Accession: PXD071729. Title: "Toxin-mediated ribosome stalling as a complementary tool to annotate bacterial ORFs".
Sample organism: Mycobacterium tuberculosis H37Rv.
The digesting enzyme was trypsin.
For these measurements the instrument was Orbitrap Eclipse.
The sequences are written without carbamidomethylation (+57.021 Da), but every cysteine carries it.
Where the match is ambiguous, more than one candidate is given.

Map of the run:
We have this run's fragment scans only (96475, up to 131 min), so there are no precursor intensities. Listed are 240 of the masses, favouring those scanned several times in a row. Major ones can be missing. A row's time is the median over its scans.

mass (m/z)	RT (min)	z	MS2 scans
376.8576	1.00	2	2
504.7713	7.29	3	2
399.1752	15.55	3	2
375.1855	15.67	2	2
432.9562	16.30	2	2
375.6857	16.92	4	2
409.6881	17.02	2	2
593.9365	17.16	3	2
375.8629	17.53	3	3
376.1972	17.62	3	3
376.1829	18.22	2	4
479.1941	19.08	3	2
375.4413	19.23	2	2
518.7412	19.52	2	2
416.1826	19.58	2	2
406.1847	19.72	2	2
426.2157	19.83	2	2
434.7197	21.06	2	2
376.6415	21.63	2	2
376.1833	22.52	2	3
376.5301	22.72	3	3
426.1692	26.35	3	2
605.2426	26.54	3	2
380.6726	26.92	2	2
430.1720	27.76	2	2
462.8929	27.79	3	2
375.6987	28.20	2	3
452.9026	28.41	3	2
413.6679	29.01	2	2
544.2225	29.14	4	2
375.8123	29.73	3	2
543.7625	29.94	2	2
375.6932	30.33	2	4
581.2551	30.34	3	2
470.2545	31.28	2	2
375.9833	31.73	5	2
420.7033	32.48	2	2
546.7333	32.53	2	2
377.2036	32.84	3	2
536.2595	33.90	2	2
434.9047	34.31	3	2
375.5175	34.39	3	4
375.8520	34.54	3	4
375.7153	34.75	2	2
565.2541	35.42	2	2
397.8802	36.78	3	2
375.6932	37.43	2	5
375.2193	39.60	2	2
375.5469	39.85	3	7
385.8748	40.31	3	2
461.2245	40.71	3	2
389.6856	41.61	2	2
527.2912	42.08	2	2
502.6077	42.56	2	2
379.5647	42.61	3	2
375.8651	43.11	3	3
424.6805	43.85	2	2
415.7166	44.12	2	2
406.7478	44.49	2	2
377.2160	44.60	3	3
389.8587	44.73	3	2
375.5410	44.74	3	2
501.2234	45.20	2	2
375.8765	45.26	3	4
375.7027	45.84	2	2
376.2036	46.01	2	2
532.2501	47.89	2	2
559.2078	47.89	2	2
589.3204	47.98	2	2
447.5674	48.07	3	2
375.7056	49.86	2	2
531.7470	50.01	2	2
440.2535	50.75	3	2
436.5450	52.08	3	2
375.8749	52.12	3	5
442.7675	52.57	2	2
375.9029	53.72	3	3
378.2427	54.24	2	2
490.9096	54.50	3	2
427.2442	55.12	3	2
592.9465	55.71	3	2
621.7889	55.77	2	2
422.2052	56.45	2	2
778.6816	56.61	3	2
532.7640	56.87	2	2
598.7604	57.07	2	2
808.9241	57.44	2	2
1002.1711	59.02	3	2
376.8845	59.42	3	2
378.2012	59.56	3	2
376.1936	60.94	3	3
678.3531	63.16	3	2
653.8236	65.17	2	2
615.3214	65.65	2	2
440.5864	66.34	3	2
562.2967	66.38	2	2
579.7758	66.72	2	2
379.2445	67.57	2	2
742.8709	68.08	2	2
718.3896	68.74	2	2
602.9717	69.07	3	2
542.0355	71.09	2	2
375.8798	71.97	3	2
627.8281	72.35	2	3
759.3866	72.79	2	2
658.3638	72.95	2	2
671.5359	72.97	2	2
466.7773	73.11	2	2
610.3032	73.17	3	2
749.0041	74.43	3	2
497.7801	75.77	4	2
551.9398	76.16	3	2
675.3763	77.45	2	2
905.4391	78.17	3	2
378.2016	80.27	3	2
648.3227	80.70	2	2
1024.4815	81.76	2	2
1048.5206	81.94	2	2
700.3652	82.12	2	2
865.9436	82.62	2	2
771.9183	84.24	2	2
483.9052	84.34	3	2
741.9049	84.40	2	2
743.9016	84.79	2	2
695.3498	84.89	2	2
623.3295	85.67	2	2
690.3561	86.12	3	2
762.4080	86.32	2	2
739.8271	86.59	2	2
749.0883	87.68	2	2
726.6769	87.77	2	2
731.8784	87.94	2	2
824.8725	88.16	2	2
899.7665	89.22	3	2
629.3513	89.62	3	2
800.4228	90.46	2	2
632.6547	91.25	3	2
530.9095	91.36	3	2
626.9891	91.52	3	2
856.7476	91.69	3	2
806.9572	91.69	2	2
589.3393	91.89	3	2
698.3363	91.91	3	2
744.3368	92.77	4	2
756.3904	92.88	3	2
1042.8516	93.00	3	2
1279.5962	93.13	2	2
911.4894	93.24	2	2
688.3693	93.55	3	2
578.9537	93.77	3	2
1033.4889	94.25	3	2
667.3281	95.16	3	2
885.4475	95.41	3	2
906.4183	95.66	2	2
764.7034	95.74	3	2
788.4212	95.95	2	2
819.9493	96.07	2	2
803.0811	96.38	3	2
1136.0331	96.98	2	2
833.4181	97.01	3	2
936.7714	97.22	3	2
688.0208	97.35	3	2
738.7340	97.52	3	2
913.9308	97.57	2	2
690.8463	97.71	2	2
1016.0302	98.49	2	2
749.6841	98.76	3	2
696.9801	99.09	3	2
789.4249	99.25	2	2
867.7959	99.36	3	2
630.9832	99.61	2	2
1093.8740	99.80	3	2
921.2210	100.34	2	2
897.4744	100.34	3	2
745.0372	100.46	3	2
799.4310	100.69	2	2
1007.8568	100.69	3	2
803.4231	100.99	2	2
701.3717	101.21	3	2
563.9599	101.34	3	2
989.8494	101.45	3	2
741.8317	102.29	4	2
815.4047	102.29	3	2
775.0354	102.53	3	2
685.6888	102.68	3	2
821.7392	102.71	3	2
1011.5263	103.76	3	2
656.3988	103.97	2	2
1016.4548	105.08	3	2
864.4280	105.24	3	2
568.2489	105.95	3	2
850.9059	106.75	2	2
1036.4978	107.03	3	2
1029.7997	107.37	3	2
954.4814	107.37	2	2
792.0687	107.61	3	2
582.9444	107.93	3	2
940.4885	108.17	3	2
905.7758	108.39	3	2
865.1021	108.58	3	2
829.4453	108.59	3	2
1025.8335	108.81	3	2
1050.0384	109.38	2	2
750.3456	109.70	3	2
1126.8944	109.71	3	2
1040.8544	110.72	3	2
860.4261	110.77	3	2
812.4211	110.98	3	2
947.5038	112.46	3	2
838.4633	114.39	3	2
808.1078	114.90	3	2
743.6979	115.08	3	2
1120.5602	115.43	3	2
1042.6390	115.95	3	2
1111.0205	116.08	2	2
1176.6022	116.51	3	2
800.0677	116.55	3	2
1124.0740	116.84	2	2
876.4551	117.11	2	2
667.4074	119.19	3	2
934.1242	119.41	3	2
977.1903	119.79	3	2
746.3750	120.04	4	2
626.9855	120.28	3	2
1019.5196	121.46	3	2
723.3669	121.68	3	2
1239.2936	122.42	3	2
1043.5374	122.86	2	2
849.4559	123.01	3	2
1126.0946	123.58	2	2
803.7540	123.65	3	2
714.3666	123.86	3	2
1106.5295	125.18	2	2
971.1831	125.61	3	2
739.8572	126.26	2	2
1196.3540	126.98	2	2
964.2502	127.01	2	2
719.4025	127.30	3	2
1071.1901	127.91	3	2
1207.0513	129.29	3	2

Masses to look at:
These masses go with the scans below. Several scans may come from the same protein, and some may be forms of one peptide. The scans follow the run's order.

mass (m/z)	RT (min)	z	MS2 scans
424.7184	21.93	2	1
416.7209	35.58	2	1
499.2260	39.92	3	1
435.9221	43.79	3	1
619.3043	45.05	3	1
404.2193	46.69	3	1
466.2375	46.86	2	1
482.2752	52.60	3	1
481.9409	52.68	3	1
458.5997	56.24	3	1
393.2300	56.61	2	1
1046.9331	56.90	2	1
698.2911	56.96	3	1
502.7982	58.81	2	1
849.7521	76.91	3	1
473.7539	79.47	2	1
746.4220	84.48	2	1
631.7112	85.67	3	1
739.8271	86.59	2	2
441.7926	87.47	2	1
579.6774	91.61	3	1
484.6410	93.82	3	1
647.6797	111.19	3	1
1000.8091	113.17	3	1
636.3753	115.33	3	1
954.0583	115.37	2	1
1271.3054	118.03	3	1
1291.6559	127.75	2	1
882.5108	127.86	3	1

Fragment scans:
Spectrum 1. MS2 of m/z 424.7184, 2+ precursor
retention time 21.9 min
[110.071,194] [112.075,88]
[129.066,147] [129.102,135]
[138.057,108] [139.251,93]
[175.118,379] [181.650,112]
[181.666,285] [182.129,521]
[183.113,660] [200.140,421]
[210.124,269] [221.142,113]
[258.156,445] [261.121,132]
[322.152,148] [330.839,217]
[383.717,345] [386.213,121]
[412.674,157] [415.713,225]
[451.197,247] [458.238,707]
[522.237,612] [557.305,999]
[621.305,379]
Explained peaks: 557.305 [y5-CH4SO]; 458.238 [y4-CH4SO]; 522.237 [y4]; 258.156 [y2-CH4SO]; 200.140 [a2]; 621.305 [y5]; 175.118 [y1]; 210.124 [b2-H2O]; 451.197 [y3]; 415.713 [parent-H2O²⁺]; 322.152 [y2]
Best match: QVVAEM[+15.9949]R (firm, 99%)

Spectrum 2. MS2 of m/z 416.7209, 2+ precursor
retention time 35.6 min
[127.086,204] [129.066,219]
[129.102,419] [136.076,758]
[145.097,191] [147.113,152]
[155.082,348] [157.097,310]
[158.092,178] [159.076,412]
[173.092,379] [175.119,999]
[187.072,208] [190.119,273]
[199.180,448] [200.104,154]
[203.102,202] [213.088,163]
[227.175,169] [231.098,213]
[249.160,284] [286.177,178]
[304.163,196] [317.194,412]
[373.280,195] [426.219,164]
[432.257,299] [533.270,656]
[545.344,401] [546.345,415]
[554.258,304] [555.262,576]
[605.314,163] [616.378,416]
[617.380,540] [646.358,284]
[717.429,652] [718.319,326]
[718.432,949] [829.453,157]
Explained peaks: 175.119 [y1]; 158.092 [y1-NH3]; 605.314 [y5]
Best match: QVVAEMR (fair, 65%); none of these (speculative, 35%)
Likely co-fragmented peptide: VGAATETALKER, charge 3, m/z 415.90; its peaks: 157.097 [b2]; 304.163 [y2]; 432.257 [y3]; 545.344 [y4]; 616.378 [y5]; 717.429 [y6]

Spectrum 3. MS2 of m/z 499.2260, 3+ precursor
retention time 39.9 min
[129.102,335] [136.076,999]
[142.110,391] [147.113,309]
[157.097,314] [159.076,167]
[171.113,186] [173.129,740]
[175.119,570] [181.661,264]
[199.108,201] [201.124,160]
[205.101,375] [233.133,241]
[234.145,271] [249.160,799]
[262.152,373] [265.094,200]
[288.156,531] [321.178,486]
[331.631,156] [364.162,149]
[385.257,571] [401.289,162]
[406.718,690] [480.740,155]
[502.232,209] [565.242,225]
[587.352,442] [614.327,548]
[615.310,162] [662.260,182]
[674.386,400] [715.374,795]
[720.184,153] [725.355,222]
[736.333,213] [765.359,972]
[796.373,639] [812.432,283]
Explained peaks: 175.119 [y1]; 587.352 [y5]; 674.386 [y6]; 662.260 [b5]; 401.289 [y3]; 331.631 [b5²⁺]
Best match: M[+15.9949]RDQDCSGELLR (good, 90%)
Likely co-fragmented peptide: DAPTGGDPLR, charge 2, m/z 499.75; its peaks: 385.257 [y3]; 614.327 [y6]; 715.374 [y7]; 812.432 [y8]

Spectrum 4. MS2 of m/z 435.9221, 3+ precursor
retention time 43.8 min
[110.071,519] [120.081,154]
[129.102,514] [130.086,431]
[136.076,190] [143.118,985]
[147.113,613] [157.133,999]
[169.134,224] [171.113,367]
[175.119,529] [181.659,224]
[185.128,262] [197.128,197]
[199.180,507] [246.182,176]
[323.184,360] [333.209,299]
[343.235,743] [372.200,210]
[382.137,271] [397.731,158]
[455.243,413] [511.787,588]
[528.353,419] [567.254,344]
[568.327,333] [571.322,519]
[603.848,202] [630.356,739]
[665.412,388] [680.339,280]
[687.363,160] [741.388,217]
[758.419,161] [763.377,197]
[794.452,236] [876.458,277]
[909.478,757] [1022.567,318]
Explained peaks: 157.133 [internal AL-CO]; 143.118 [a2]; 909.478 [y8]; 343.235 [y3]; 147.113 [y1]; 511.787 [y9²⁺]; 110.071 [immonium H]; 571.322 [b11-H2O²⁺]; 129.102 [y1-H2O]; 130.086 [y1-NH3]; 528.353 [y5]; 455.243 [y8²⁺]; 665.412 [y6]; 171.113 [b2]; 323.184 [internal HGK]; 568.327 [y10²⁺]; 1022.567 [y9]; 333.209 [y6²⁺]; 382.137 [internal DEH]; 185.128 [internal AL]; 794.452 [y7]; 169.134 [internal PV-CO]; 603.848 [y11²⁺]; 197.128 [internal PV]; 246.182 [y2]; 397.731 [y7²⁺]
Best match: VALLDEHGKPVK (firm, 99%)

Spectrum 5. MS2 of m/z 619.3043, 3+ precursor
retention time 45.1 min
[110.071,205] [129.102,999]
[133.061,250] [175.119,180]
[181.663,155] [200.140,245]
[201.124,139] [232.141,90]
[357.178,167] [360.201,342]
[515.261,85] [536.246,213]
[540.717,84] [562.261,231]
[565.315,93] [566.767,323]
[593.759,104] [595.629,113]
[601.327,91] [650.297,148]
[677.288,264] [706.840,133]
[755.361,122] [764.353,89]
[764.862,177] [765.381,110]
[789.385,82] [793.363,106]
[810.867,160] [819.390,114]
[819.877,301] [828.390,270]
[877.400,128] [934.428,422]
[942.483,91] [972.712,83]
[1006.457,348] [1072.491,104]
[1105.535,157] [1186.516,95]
Explained peaks: no assignments
Best match: unassigned
A peptide near this m/z would explain some peaks: AKQDLLDHGSIDSDGQR, charge 3, m/z 618.97; its peaks: 175.119 [y1]; 200.140 [b2]; 360.201 [y3]; 562.261 [y5]; 677.288 [y6]; 877.400 [y8]; 934.428 [y9]; 1186.516 [y11]

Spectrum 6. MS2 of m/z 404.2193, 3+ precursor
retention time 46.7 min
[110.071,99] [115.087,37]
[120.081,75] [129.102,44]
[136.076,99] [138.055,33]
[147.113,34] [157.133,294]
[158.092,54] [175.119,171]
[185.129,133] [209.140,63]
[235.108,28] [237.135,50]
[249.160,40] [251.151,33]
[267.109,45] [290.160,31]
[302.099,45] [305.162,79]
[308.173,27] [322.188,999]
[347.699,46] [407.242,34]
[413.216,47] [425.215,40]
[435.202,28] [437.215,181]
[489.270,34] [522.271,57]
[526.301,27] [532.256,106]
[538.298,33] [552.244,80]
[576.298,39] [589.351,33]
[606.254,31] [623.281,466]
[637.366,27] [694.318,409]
Explained peaks: 110.071 [immonium H]; 209.140 [a2]; 522.271 [b5]; 237.135 [b2]; 129.102 [y1-H2O]; 576.298 [y6]; 147.113 [y1]; 407.242 [b4]; 489.270 [y5]; 290.160 [b3-H2O]; 308.173 [b3]
Best match: HVAVDLSAEAAK (good, 90%)
Likely co-fragmented peptide: LAADDFR, charge 2, m/z 404.20; its peaks: 175.119 [y1]; 185.129 [b2]; 322.188 [y2]; 437.215 [y3]; 552.244 [y4]; 623.281 [y5]; 694.318 [y6]

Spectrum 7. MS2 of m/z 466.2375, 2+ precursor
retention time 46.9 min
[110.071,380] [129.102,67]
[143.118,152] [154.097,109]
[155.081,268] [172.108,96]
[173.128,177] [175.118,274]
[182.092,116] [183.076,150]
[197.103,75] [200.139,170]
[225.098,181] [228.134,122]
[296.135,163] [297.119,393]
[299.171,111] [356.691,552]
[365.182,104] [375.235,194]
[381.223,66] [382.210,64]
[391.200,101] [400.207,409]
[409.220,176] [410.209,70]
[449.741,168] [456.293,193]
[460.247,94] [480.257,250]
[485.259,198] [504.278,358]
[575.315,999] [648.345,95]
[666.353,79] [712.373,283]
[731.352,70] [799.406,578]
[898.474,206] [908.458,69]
Explained peaks: 175.118 [y1]; 456.293 [y4]; 173.128 [a2]; 731.352 [y6]
Best match: SICDPALR (good, 90%)
Likely co-fragmented peptide: QANLAVSHAESIR, charge 3, m/z 465.92; its peaks: 375.235 [y3]; 504.278 [y4]; 575.315 [y5]; 712.373 [y6]; 799.406 [y7]; 898.474 [y8]

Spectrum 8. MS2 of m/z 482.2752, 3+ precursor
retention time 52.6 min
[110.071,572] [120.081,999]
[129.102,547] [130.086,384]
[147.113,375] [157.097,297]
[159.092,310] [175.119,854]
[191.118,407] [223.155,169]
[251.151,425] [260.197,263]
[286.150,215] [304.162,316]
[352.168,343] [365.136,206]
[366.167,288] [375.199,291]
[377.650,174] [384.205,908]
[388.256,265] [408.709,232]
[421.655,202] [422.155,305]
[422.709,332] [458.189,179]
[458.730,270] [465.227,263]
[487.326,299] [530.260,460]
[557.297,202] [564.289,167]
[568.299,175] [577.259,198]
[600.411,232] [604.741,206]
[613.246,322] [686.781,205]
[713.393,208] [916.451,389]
Explained peaks: 110.071 [immonium H]; 129.102 [y1-H2O]; 130.086 [y1-NH3]; 147.113 [y1]; 422.709 [b8²⁺]; 487.326 [y5]; 157.097 [a2]; 366.167 [b7²⁺]; 388.256 [y4]; 260.197 [y2]; 600.411 [y6]; 557.297 [b11²⁺]
Best match: SPTHNGHLLVGALK as its M+1 isotope (firm, 99%)

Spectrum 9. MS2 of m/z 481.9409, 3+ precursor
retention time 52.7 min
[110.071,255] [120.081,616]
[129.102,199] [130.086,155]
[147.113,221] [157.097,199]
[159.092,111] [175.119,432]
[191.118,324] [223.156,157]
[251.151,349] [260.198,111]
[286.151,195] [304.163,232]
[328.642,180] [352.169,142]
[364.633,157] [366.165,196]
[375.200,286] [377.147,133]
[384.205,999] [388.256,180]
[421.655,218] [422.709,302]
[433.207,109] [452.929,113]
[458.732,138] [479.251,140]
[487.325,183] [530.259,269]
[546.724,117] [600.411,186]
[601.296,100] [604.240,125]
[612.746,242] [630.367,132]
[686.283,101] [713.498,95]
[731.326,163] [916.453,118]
Explained peaks: 422.709 [b8²⁺]; 110.071 [immonium H]; 147.113 [y1]; 157.097 [a2]; 129.102 [y1-H2O]; 366.165 [b7²⁺]; 600.411 [y6]; 487.325 [y5]; 388.256 [y4]; 731.326 [b7]; 130.086 [y1-NH3]; 479.251 [b9²⁺]; 630.367 [y12²⁺]; 452.929 [y13³⁺]; 260.198 [y2]; 713.498 [y7]
Best match: SPTHNGHLLVGALK (firm, 99%)

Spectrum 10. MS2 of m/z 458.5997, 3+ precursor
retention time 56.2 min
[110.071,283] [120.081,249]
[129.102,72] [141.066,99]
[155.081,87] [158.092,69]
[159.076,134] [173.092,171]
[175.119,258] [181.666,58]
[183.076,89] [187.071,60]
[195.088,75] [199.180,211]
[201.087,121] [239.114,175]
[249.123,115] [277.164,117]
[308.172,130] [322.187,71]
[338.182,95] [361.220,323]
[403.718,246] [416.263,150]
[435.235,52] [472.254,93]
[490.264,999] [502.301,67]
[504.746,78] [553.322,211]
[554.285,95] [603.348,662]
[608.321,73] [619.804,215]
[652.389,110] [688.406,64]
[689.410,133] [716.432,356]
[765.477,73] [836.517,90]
Explained peaks: 110.071 [immonium H]; 175.119 [y1]; 553.322 [y5]; 239.114 [b2]; 416.263 [y4]; 308.172 [internal HVA]; 277.164 [y5²⁺]; 652.389 [y6]; 338.182 [b3]; 836.517 [y8]; 765.477 [y7]; 608.321 [b6]; 158.092 [y1-NH3]
Best match: THVAQALVHAVAR as its M+1 isotope (firm, 99%)

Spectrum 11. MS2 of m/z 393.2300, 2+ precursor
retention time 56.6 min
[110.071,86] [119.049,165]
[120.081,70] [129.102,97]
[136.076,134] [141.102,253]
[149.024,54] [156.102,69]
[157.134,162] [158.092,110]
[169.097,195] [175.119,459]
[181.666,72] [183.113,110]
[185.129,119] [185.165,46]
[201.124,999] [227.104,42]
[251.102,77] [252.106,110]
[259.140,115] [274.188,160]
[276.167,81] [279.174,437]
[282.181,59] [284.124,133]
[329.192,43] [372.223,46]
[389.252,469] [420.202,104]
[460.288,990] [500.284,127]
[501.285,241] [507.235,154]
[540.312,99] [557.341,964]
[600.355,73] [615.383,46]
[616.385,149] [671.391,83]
Explained peaks: 201.124 [a2]; 460.288 [y4]; 557.341 [y5]; 389.252 [y3]; 175.119 [y1]; 279.174 [y5²⁺]; 141.102 [internal PA-CO]; 169.097 [internal PA]; 157.134 [internal AL-CO]; 185.129 [internal AL]; 259.140 [y2-NH3]; 158.092 [y1-NH3]; 540.312 [y5-NH3]; 276.167 [y2]; 282.181 [internal LPA]; 372.223 [y3-NH3]
Best match: DLPALTR (firm, 98%)

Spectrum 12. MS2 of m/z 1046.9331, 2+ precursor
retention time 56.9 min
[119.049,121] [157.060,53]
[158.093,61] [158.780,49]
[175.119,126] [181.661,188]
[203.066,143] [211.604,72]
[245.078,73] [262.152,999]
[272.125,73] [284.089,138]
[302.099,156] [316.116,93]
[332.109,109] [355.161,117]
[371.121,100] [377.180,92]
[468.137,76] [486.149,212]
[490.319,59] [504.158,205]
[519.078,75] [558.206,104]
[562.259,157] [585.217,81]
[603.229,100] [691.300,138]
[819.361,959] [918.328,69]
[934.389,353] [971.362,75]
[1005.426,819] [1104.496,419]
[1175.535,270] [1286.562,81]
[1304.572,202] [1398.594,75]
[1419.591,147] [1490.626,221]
Explained peaks: 262.152 [y2]; 819.361 [y8]; 1005.426 [y10]; 1104.496 [y11]; 934.389 [y9]; 1175.535 [y12]; 1490.626 [y15]; 486.149 [b5-H2O]; 504.158 [b5]; 1304.572 [y13]; 562.259 [y5]; 302.099 [internal DEG]; 1419.591 [y14]; 203.066 [b2]; 284.089 [internal DEG-H2O]; 691.300 [y6]; 175.119 [y1]; 332.109 [b3]; 371.121 [b4-H2O]; 603.229 [b6]; 316.116 [internal ADE]; 377.180 [y3]; 1286.562 [y13-H2O]; 585.217 [b6-H2O]; 971.362 [b10-H2O]; 272.125 [internal GDV]; 245.078 [internal DE]; 918.328 [b9]; 158.093 [y1-NH3]
Best match: SDEGDVADEAVADGAENADSR (firm, 99%)

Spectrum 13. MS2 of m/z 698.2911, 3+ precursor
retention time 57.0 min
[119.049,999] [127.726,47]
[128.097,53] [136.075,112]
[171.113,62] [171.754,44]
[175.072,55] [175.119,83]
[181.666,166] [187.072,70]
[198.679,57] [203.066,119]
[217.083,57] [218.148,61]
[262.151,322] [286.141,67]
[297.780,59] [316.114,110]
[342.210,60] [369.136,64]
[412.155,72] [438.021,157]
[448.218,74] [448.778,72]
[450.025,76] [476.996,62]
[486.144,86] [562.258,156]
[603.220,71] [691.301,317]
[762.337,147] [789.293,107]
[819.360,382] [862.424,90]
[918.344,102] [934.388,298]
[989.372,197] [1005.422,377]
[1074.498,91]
The same neutral mass as scan 12, in a different charge state and at about the same time. Recurring here: that scan's b9, y1, y2, y5, y6, y8, y9 and y10.
Explained peaks: 819.360 [y8]; 1005.422 [y10]; 262.151 [y2]; 691.301 [y6]; 934.388 [y9]; 989.372 [b10]; 562.258 [y5]; 762.337 [y7]; 203.066 [b2]; 316.114 [internal ADE]; 789.293 [b8]; 918.344 [b9]; 486.144 [b5-H2O]; 175.119 [y1]; 448.218 [y4]; 603.220 [b6]; 187.072 [internal EG]; 286.141 [internal DVA]; 171.113 [internal VA]; 175.072 [a2]
Best match: SDEGDVADEAVADGAENADSR (firm, 99%)

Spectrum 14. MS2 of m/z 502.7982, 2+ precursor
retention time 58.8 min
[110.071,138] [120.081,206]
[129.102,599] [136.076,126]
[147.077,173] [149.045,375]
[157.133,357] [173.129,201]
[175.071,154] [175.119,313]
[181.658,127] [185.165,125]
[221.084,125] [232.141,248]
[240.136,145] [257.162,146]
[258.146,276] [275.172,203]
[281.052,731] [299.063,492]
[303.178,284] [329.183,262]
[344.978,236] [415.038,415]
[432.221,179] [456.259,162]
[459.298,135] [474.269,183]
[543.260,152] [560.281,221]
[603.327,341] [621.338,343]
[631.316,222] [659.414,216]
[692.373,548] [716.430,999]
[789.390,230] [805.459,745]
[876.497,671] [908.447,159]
Explained peaks: 805.459 [y7]; 876.497 [y8]; 692.373 [y6]; 621.338 [y5]; 603.327 [y5-H2O]; 175.119 [y1]; 232.141 [y2]; 120.081 [immonium F]; 474.269 [y4]; 456.259 [y4-H2O]; 257.162 [b5-H2O²⁺]
Best match: KALAFIEGR (firm, 99%)
Likely co-fragmented peptide: LRGEFISAAQEAGR, charge 3, m/z 502.27; its peaks: 303.178 [y3]; 432.221 [y4]; 560.281 [y5]; 631.316 [y6]; 789.390 [y8]

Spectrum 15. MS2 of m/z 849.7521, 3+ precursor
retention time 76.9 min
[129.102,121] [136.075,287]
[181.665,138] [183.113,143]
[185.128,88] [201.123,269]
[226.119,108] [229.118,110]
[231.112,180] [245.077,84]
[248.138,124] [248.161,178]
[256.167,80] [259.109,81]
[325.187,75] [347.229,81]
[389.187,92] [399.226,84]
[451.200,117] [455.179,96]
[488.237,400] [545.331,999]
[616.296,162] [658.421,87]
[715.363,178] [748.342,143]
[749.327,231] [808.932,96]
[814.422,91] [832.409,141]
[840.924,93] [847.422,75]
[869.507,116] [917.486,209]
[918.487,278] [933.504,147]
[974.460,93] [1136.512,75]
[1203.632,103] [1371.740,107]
Explained peaks: 488.237 [y4]; 201.123 [a2]; 715.363 [y7]; 616.296 [y6]; 129.102 [y1-H2O]; 229.118 [b2]; 226.119 [internal GAP]; 455.179 [b4-H2O]; 974.460 [y9]; 814.422 [y8]; 399.226 [internal VVAE]; 256.167 [internal VVG]; 325.187 [internal VGAP]
Best match: EVEDVVAEHPAVAQVCVVGAPDEK (good, 90%)

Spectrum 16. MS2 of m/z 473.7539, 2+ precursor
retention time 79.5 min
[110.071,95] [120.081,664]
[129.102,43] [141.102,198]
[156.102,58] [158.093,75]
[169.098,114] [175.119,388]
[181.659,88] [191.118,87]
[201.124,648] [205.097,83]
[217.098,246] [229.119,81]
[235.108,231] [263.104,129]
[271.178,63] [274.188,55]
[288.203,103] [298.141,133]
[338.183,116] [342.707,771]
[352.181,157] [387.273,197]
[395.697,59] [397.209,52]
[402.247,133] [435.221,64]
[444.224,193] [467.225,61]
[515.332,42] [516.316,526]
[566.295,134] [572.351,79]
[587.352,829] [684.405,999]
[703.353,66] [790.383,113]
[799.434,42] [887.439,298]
Explained peaks: 684.405 [y6]; 587.352 [y5]; 342.707 [y6²⁺]; 120.081 [immonium F]; 201.124 [internal EV-CO]; 516.316 [y4]; 175.119 [y1]; 235.108 [a2]; 141.102 [internal PA-CO]; 387.273 [y3]; 298.141 [internal PAE]; 263.104 [b2]; 169.098 [internal PA]; 288.203 [y2]; 229.119 [internal EV]; 158.093 [y1-NH3]; 271.178 [y2-NH3]; 397.209 [internal PAEV]; 799.434 [y7]
Best match: FDPAEVLR (firm, 99%)

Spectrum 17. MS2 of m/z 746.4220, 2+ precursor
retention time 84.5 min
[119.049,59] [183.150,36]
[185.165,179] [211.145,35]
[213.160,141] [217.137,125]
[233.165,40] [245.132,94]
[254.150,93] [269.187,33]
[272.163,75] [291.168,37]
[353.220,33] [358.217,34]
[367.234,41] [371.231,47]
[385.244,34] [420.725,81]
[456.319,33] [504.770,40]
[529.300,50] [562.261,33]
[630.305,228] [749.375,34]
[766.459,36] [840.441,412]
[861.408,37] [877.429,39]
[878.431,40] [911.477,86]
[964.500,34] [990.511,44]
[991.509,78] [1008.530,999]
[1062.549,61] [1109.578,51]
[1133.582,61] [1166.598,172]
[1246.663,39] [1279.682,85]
Explained peaks: 1008.530 [y9]; 840.441 [y7]; 630.305 [y5]; 185.165 [a2]; 1166.598 [y11]; 213.160 [b2]; 254.150 [internal LGT-H2O]; 911.477 [y8]; 1279.682 [y12]; 420.725 [y7²⁺]; 991.509 [y9-NH3]; 272.163 [internal LGT]; 1109.578 [y10]; 371.231 [internal VLGT]; 990.511 [y9-H2O]; 504.770 [y9²⁺]; 183.150 [internal PL-CO]; 211.145 [internal PL]
Best match: LVLGTPAPLPCTPR (firm, 99%)

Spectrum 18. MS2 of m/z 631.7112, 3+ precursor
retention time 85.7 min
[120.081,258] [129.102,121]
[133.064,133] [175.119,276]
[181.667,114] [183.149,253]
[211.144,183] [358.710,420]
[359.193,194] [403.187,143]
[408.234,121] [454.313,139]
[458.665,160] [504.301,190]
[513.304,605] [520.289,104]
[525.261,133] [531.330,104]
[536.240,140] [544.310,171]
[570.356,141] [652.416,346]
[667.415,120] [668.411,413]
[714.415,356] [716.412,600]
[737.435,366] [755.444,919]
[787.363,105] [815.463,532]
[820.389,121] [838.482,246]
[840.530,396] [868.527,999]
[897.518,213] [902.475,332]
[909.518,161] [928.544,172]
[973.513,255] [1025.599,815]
Explained peaks: 868.527 [b8]; 755.444 [b7]; 1025.599 [y10]; 513.304 [y10²⁺]; 815.463 [y8]; 668.411 [b6]; 840.530 [a8]; 737.435 [b7-H2O]; 714.415 [y7]; 120.081 [b2-NH3²⁺]; 183.149 [internal LP-CO]; 359.193 [y3]; 504.301 [y10-H2O²⁺]; 211.144 [internal LP]; 928.544 [y9]; 544.310 [y5]; 454.313 [b4]; 408.234 [y8²⁺]; 129.102 [y1-H2O]
Best match: RVVVVDSLPLTGLGKPDK (firm, 99%)
Likely co-fragmented peptide: TGDYVTVSVAGEPVM[+15.9949]VVR, charge 3, m/z 632.32; its peaks: 175.119 [y1]; 520.289 [y4]; 716.412 [y6]; 902.475 [y8]; 973.513 [y9]

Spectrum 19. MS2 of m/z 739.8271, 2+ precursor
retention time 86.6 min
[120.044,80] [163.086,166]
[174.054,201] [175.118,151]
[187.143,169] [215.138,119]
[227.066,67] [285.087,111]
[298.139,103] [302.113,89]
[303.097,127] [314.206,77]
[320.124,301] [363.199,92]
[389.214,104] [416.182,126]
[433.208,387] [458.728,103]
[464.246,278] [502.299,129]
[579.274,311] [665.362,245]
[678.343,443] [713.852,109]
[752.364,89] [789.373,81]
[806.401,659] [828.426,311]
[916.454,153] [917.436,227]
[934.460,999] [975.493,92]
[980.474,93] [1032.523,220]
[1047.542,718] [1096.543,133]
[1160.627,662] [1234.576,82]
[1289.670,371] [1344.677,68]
Explained peaks: 828.426 [y6]; 665.362 [y5]; 1032.523 [y8]; 175.118 [y1]; 502.299 [y4]; 389.214 [y3]; 975.493 [y7]; 1234.576 [y10]; 227.066 [b2-H2O]
Best match: EDSDGFYYIVDR (firm, 99%)

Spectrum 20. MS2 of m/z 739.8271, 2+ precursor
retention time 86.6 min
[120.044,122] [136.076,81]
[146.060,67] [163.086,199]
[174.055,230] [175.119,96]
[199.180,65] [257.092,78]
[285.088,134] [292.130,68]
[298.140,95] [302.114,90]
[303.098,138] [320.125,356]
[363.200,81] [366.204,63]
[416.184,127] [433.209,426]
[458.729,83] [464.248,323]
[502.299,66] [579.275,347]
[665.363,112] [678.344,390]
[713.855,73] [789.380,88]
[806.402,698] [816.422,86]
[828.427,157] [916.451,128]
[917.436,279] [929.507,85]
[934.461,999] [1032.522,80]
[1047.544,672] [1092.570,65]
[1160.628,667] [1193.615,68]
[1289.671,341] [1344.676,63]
The same precursor as scan 19 and at about the same time. Shared peaks include that scan's y1, y4, y5, y6 and y8.
Explained peaks: 828.427 [y6]; 665.363 [y5]; 175.119 [y1]; 136.076 [immonium Y]; 1032.522 [y8]; 502.299 [y4]
Best match: EDSDGFYYIVDR (good, 90%)

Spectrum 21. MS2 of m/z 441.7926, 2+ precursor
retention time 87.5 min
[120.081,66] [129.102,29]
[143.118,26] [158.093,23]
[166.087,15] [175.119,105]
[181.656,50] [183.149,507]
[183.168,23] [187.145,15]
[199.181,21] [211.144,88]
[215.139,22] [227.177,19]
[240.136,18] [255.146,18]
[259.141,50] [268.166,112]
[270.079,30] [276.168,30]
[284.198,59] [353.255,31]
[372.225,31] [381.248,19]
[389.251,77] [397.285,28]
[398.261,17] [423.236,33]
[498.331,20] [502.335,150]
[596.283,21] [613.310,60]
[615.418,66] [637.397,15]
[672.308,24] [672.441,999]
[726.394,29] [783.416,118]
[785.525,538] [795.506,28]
Explained peaks: 672.441 [y6]; 785.525 [y7]; 183.149 [a2]; 502.335 [y4]; 268.166 [b3]; 175.119 [y1]; 211.144 [b2]; 389.251 [y3]; 615.418 [y5]; 284.198 [internal LGL]; 259.141 [y2-NH3]; 353.255 [a4]; 372.225 [y3-NH3]; 276.168 [y2]; 397.285 [internal LGLL]; 158.093 [y1-NH3]; 215.139 [internal LT]; 199.181 [internal LL-CO]; 227.177 [internal LL]; 381.248 [b4]; 187.145 [internal LT-CO]
Best match: PLGLLLTR (firm, 99%)

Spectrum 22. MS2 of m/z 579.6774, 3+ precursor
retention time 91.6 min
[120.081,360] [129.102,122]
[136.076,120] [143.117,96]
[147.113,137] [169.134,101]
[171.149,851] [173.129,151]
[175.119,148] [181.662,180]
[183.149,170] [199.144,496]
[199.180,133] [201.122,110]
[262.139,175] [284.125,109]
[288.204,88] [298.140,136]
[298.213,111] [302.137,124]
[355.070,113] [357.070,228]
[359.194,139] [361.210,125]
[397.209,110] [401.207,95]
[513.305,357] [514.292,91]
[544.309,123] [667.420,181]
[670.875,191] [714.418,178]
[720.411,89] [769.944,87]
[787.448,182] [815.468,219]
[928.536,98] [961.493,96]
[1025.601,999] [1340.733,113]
Relative to scan 18, this peptide measures about 156.10 Da lighter. The peaks in common include that scan's y3, y5, y7, y8, y9, y10 and y10²⁺. Shifted by that mass: that scan's b4 to 298.213 (b3 here).
Explained peaks: 1025.601 [y10]; 171.149 [a2]; 199.144 [b2]; 513.305 [y10²⁺]; 815.468 [y8]; 670.875 [y13²⁺]; 787.448 [b16-NH3²⁺]; 714.418 [y7]; 262.139 [y2]; 173.129 [internal SL-CO]; 359.194 [y3]; 147.113 [y1]; 302.137 [internal VDS]; 544.309 [y5]; 129.102 [y1-H2O]; 1340.733 [y13]; 298.213 [b3]; 201.122 [internal SL]; 284.125 [internal VDS-H2O]; 928.536 [y9]; 720.411 [y14²⁺]; 769.944 [y15²⁺]
Best match: VVVVDSLPLTGLGKPDK (firm, 99%)

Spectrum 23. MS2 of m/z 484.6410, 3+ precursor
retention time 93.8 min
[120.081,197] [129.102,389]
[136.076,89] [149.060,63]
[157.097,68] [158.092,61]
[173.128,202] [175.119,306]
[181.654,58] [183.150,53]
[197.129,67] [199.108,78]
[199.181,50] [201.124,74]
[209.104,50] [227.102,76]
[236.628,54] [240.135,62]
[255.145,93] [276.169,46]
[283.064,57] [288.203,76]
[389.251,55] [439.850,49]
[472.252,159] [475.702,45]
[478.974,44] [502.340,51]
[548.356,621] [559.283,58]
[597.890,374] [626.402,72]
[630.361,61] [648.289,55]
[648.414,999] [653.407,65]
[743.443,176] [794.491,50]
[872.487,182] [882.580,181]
Compared with scan 21, this peptide measures about 569.33 Da heavier. The peaks in common include that scan's y1, y2, y3 and y4.
Explained peaks: 648.414 [y12²⁺]; 548.356 [y10²⁺]; 129.102 [a2]; 597.890 [y11²⁺]; 175.119 [y1]; 173.128 [internal VT-CO]; 882.580 [y8]; 201.124 [internal VT]; 157.097 [b2]; 240.135 [b3-H2O]; 158.092 [y1-NH3]; 389.251 [y3]; 502.340 [y4]; 276.169 [y2]; 478.974 [parent-NH3³⁺]
Best match: GVTVGRPLGLLLTR (firm, 99%)

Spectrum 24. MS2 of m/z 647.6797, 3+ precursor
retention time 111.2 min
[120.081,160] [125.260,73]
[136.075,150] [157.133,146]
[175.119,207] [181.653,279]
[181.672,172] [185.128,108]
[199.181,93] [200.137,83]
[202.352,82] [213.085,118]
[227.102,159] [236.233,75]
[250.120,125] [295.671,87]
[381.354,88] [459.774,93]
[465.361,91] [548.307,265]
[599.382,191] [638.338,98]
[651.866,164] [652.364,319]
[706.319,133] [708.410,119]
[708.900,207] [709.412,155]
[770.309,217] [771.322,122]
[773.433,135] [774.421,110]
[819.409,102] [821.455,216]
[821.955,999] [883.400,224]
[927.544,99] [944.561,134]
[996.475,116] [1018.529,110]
Explained peaks: 652.364 [y11-H2O²⁺]; 883.400 [y7]; 770.309 [y6]; 175.119 [y1]; 120.081 [immonium F]; 136.075 [immonium Y]; 944.561 [b8]; 706.319 [y6-CH4SO]; 996.475 [y8]; 774.421 [b13²⁺]
Best match: EYTKPLVLILDDFAM[+15.9949]R as its M+1 isotope (fair, 65%); none of these (speculative, 35%)

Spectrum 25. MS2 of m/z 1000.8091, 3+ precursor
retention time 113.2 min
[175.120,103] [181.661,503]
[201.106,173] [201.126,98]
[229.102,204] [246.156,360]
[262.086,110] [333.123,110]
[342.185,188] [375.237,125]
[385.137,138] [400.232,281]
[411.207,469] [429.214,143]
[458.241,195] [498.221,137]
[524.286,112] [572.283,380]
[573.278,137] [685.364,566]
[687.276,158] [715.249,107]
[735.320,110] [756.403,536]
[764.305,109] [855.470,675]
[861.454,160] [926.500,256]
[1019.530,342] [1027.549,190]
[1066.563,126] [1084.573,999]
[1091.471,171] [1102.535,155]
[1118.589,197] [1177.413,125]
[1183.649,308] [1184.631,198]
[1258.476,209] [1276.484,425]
Explained peaks: 1084.573 [y11]; 855.470 [y8]; 685.364 [y6]; 756.403 [y7]; 1276.484 [b11]; 572.283 [y5]; 246.156 [y2]; 1183.649 [y12]; 926.500 [y9]; 1258.476 [b11-H2O]; 229.102 [internal PM]; 458.241 [y4]; 1027.549 [y10]; 342.185 [internal PML]; 201.106 [internal PM-CO]; 429.214 [internal PMLS]; 1066.563 [y11-H2O]; 1177.413 [b10]; 333.123 [b3]; 262.086 [b2]; 175.120 [y1]; 201.126 [internal LS]
Best match: CTAYSDSYNDVPMLSLVGTAVAINPDAR (firm, 99%)

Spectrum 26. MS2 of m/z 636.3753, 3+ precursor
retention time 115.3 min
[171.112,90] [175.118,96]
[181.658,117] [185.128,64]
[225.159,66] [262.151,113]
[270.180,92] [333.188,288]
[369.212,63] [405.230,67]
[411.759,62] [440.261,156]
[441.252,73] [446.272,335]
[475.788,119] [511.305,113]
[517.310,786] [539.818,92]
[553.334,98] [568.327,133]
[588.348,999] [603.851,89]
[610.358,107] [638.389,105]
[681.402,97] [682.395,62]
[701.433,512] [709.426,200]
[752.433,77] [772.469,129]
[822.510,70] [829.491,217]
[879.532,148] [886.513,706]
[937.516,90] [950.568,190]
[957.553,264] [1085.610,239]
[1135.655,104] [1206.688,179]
Explained peaks: 588.348 [y6]; 517.310 [y5]; 886.513 [y10]; 701.433 [y7]; 446.272 [y4]; 333.188 [y3]; 957.553 [y11]; 1085.610 [y13]; 829.491 [y9]; 709.426 [b8]; 950.568 [b11]; 1206.688 [b15]; 879.532 [b10]; 772.469 [y8]; 262.151 [y2]; 638.389 [b7]; 1135.655 [b14]; 553.334 [internal PSALAL]; 175.118 [y1]; 270.180 [b3]; 171.112 [b2]; 822.510 [b9]; 185.128 [internal AL]; 369.212 [internal PSAL]
Best match: IGVPSALALGAAGGALAALASR (firm, 99%)

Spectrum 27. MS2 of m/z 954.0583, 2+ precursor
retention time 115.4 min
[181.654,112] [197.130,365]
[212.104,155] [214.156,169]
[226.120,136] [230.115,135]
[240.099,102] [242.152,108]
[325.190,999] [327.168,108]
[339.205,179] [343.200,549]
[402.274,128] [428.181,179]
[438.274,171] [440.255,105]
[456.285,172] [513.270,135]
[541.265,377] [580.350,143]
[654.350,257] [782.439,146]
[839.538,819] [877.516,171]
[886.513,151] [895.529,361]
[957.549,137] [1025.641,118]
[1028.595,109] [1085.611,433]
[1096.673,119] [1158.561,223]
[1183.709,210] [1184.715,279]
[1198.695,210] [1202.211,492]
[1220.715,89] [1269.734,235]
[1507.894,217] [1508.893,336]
Same neutral mass as scan 26, at another charge and at about the same time. Recurring here: that scan's y10, y11 and y13.
Explained peaks: 1085.611 [y13]; 1269.734 [y15]; 1198.695 [y14]; 886.513 [y10]; 957.549 [y11]; 1028.595 [y12]
Best match: IGVPSALALGAAGGALAALASR (good, 90%)

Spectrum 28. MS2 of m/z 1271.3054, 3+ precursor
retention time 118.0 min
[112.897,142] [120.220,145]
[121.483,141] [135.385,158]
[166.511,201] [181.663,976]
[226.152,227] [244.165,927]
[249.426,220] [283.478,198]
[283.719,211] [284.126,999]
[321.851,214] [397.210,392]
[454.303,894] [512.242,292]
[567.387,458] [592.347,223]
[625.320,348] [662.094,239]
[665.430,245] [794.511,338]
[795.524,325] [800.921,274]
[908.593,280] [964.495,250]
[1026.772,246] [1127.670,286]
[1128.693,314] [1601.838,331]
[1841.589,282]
Explained peaks: 284.126 [internal PAD]; 244.165 [y2]; 454.303 [y4]; 567.387 [y5]; 397.210 [b4]; 625.320 [b6]; 794.511 [y7]; 512.242 [b5]; 1127.670 [y10]; 800.921 [y14²⁺]
Best match: DLPADISTATLNETIDELNANPDCTGYIVQLPLPK (good, 90%)

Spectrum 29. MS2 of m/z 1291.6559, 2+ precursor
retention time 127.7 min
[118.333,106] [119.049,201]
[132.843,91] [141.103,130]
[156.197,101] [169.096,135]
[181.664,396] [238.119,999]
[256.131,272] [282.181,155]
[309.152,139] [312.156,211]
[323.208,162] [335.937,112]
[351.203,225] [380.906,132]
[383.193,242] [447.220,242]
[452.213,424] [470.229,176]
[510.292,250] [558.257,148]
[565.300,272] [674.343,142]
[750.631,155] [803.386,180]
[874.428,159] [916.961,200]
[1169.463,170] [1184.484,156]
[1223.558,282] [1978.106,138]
Explained peaks: 238.119 [internal PAS-H2O]; 452.213 [b5-H2O]; 1223.558 [y11]; 565.300 [b6-H2O]; 256.131 [internal PAS]; 510.292 [internal PLAEV]; 447.220 [y4]; 383.193 [b4]; 312.156 [b3]; 803.386 [y7]; 470.229 [b5]; 874.428 [y8]; 282.181 [internal LPA]; 558.257 [y5-NH3]; 674.343 [y6]
Best match: [+42.0106]-TAPASLPAPLAEVVSDFAEVQGQDK (good, 90%)

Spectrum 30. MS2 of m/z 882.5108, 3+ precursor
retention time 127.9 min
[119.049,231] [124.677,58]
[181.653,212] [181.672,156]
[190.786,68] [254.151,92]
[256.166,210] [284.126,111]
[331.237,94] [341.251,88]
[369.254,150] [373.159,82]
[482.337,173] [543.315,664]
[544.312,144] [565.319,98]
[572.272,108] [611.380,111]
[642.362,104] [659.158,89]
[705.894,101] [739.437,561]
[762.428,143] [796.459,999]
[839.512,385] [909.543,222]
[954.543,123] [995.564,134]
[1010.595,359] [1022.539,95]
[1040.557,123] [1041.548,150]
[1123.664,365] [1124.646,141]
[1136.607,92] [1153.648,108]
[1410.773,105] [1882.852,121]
Explained peaks: 796.459 [y8]; 543.315 [y5]; 739.437 [b7]; 1123.664 [y11]; 1010.595 [y10]; 909.543 [y9]; 256.166 [b3]; 482.337 [b5]; 369.254 [b4]; 1040.557 [b10]; 611.380 [b6]; 284.126 [internal PDA]; 1153.648 [b11]; 1022.539 [b10-H2O]; 331.237 [y3]; 1136.607 [b11-NH3]; 254.151 [internal GPV]
Best match: ALALLEQVDSLQQILTIGPVPDALK (firm, 99%)

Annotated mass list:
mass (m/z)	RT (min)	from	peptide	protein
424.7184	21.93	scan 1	QVVAEM[+15.9949]R	secE
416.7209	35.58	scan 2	QVVAEMR (uncertain)	secE, if the peptide is right
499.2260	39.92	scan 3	M[+15.9949]RDQDCSGELLR	fadD8
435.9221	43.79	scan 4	VALLDEHGKPVK	fadD8
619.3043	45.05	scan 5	unassigned	-
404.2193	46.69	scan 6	HVAVDLSAEAAK	fadD8
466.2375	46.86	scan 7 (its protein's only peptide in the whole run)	SICDPALR	Rv3427c (rests on one peptide)
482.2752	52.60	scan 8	SPTHNGHLLVGALK as its M+1 isotope	fadD8
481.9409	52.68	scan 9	SPTHNGHLLVGALK	fadD8
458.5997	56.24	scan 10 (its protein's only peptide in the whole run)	THVAQALVHAVAR as its M+1 isotope	Rv3427c (rests on one peptide)
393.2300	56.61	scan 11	DLPALTR	folD
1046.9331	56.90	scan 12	SDEGDVADEAVADGAENADSR	secE
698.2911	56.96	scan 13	SDEGDVADEAVADGAENADSR	secE
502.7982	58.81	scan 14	KALAFIEGR	serB1
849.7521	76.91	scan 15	EVEDVVAEHPAVAQVCVVGAPDEK	fadD8
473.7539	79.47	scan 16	FDPAEVLR	fadD8
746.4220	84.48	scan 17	LVLGTPAPLPCTPR	folD
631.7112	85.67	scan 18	RVVVVDSLPLTGLGKPDK	fadD8
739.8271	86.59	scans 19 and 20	EDSDGFYYIVDR	fadD8
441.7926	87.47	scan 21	PLGLLLTR	folD
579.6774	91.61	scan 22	VVVVDSLPLTGLGKPDK	fadD8
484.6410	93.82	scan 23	GVTVGRPLGLLLTR	folD
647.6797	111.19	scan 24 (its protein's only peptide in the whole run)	EYTKPLVLILDDFAM[+15.9949]R as its M+1 isotope (uncertain)	Rv3427c, if the peptide is right (rests on one peptide)
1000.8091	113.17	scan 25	CTAYSDSYNDVPMLSLVGTAVAINPDAR	serB1
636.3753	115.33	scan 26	IGVPSALALGAAGGALAALASR	serB1
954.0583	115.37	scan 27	IGVPSALALGAAGGALAALASR	serB1
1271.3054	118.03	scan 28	DLPADISTATLNETIDELNANPDCTGYIVQLPLPK	folD
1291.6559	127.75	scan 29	[+42.0106]-TAPASLPAPLAEVVSDFAEVQGQDK	Rv3284
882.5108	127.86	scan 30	ALALLEQVDSLQQILTIGPVPDALK	fadD8

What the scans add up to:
- Scans 1, 12 and 13: 2 peptides of Protein translocase subunit SecE (secE, P9WGN7). These scans cover residues 2-22 and 111-117 of its 161 residues. Scan 2 may belong here too.
- Scans 3, 4, 6, 8, 9, 15, 16, 18, 19, 20, 22 and 30: 10 peptides of Medium/long-chain-fatty-acid--CoA ligase FadD8 (fadD8, O06417). These scans cover residues 34-59, 161-197, 285-292, 390-401, 443-454, 470-493 and 538-555 of its 571 residues.
- Scans 7 and 10: 2 peptides of Putative ATP-binding protein Rv3427c in insertion sequence (Rv3427c, Q50701). These scans cover residues 2-9 and 115-127 of its 251 residues. Scan 24 may belong here too.
- Scans 11, 17, 21, 23 and 28: 5 peptides of Bifunctional protein FolD (folD, P9WG81). These scans cover residues 68-102, 130-143, 167-180 and 196-202 of its 281 residues.
- Scans 14, 25, 26 and 27: 3 peptides of Phosphoserine phosphatase SerB1 (serB1, P9WGJ3). These scans cover residues 118-126, 232-259 and 283-304 of its 308 residues.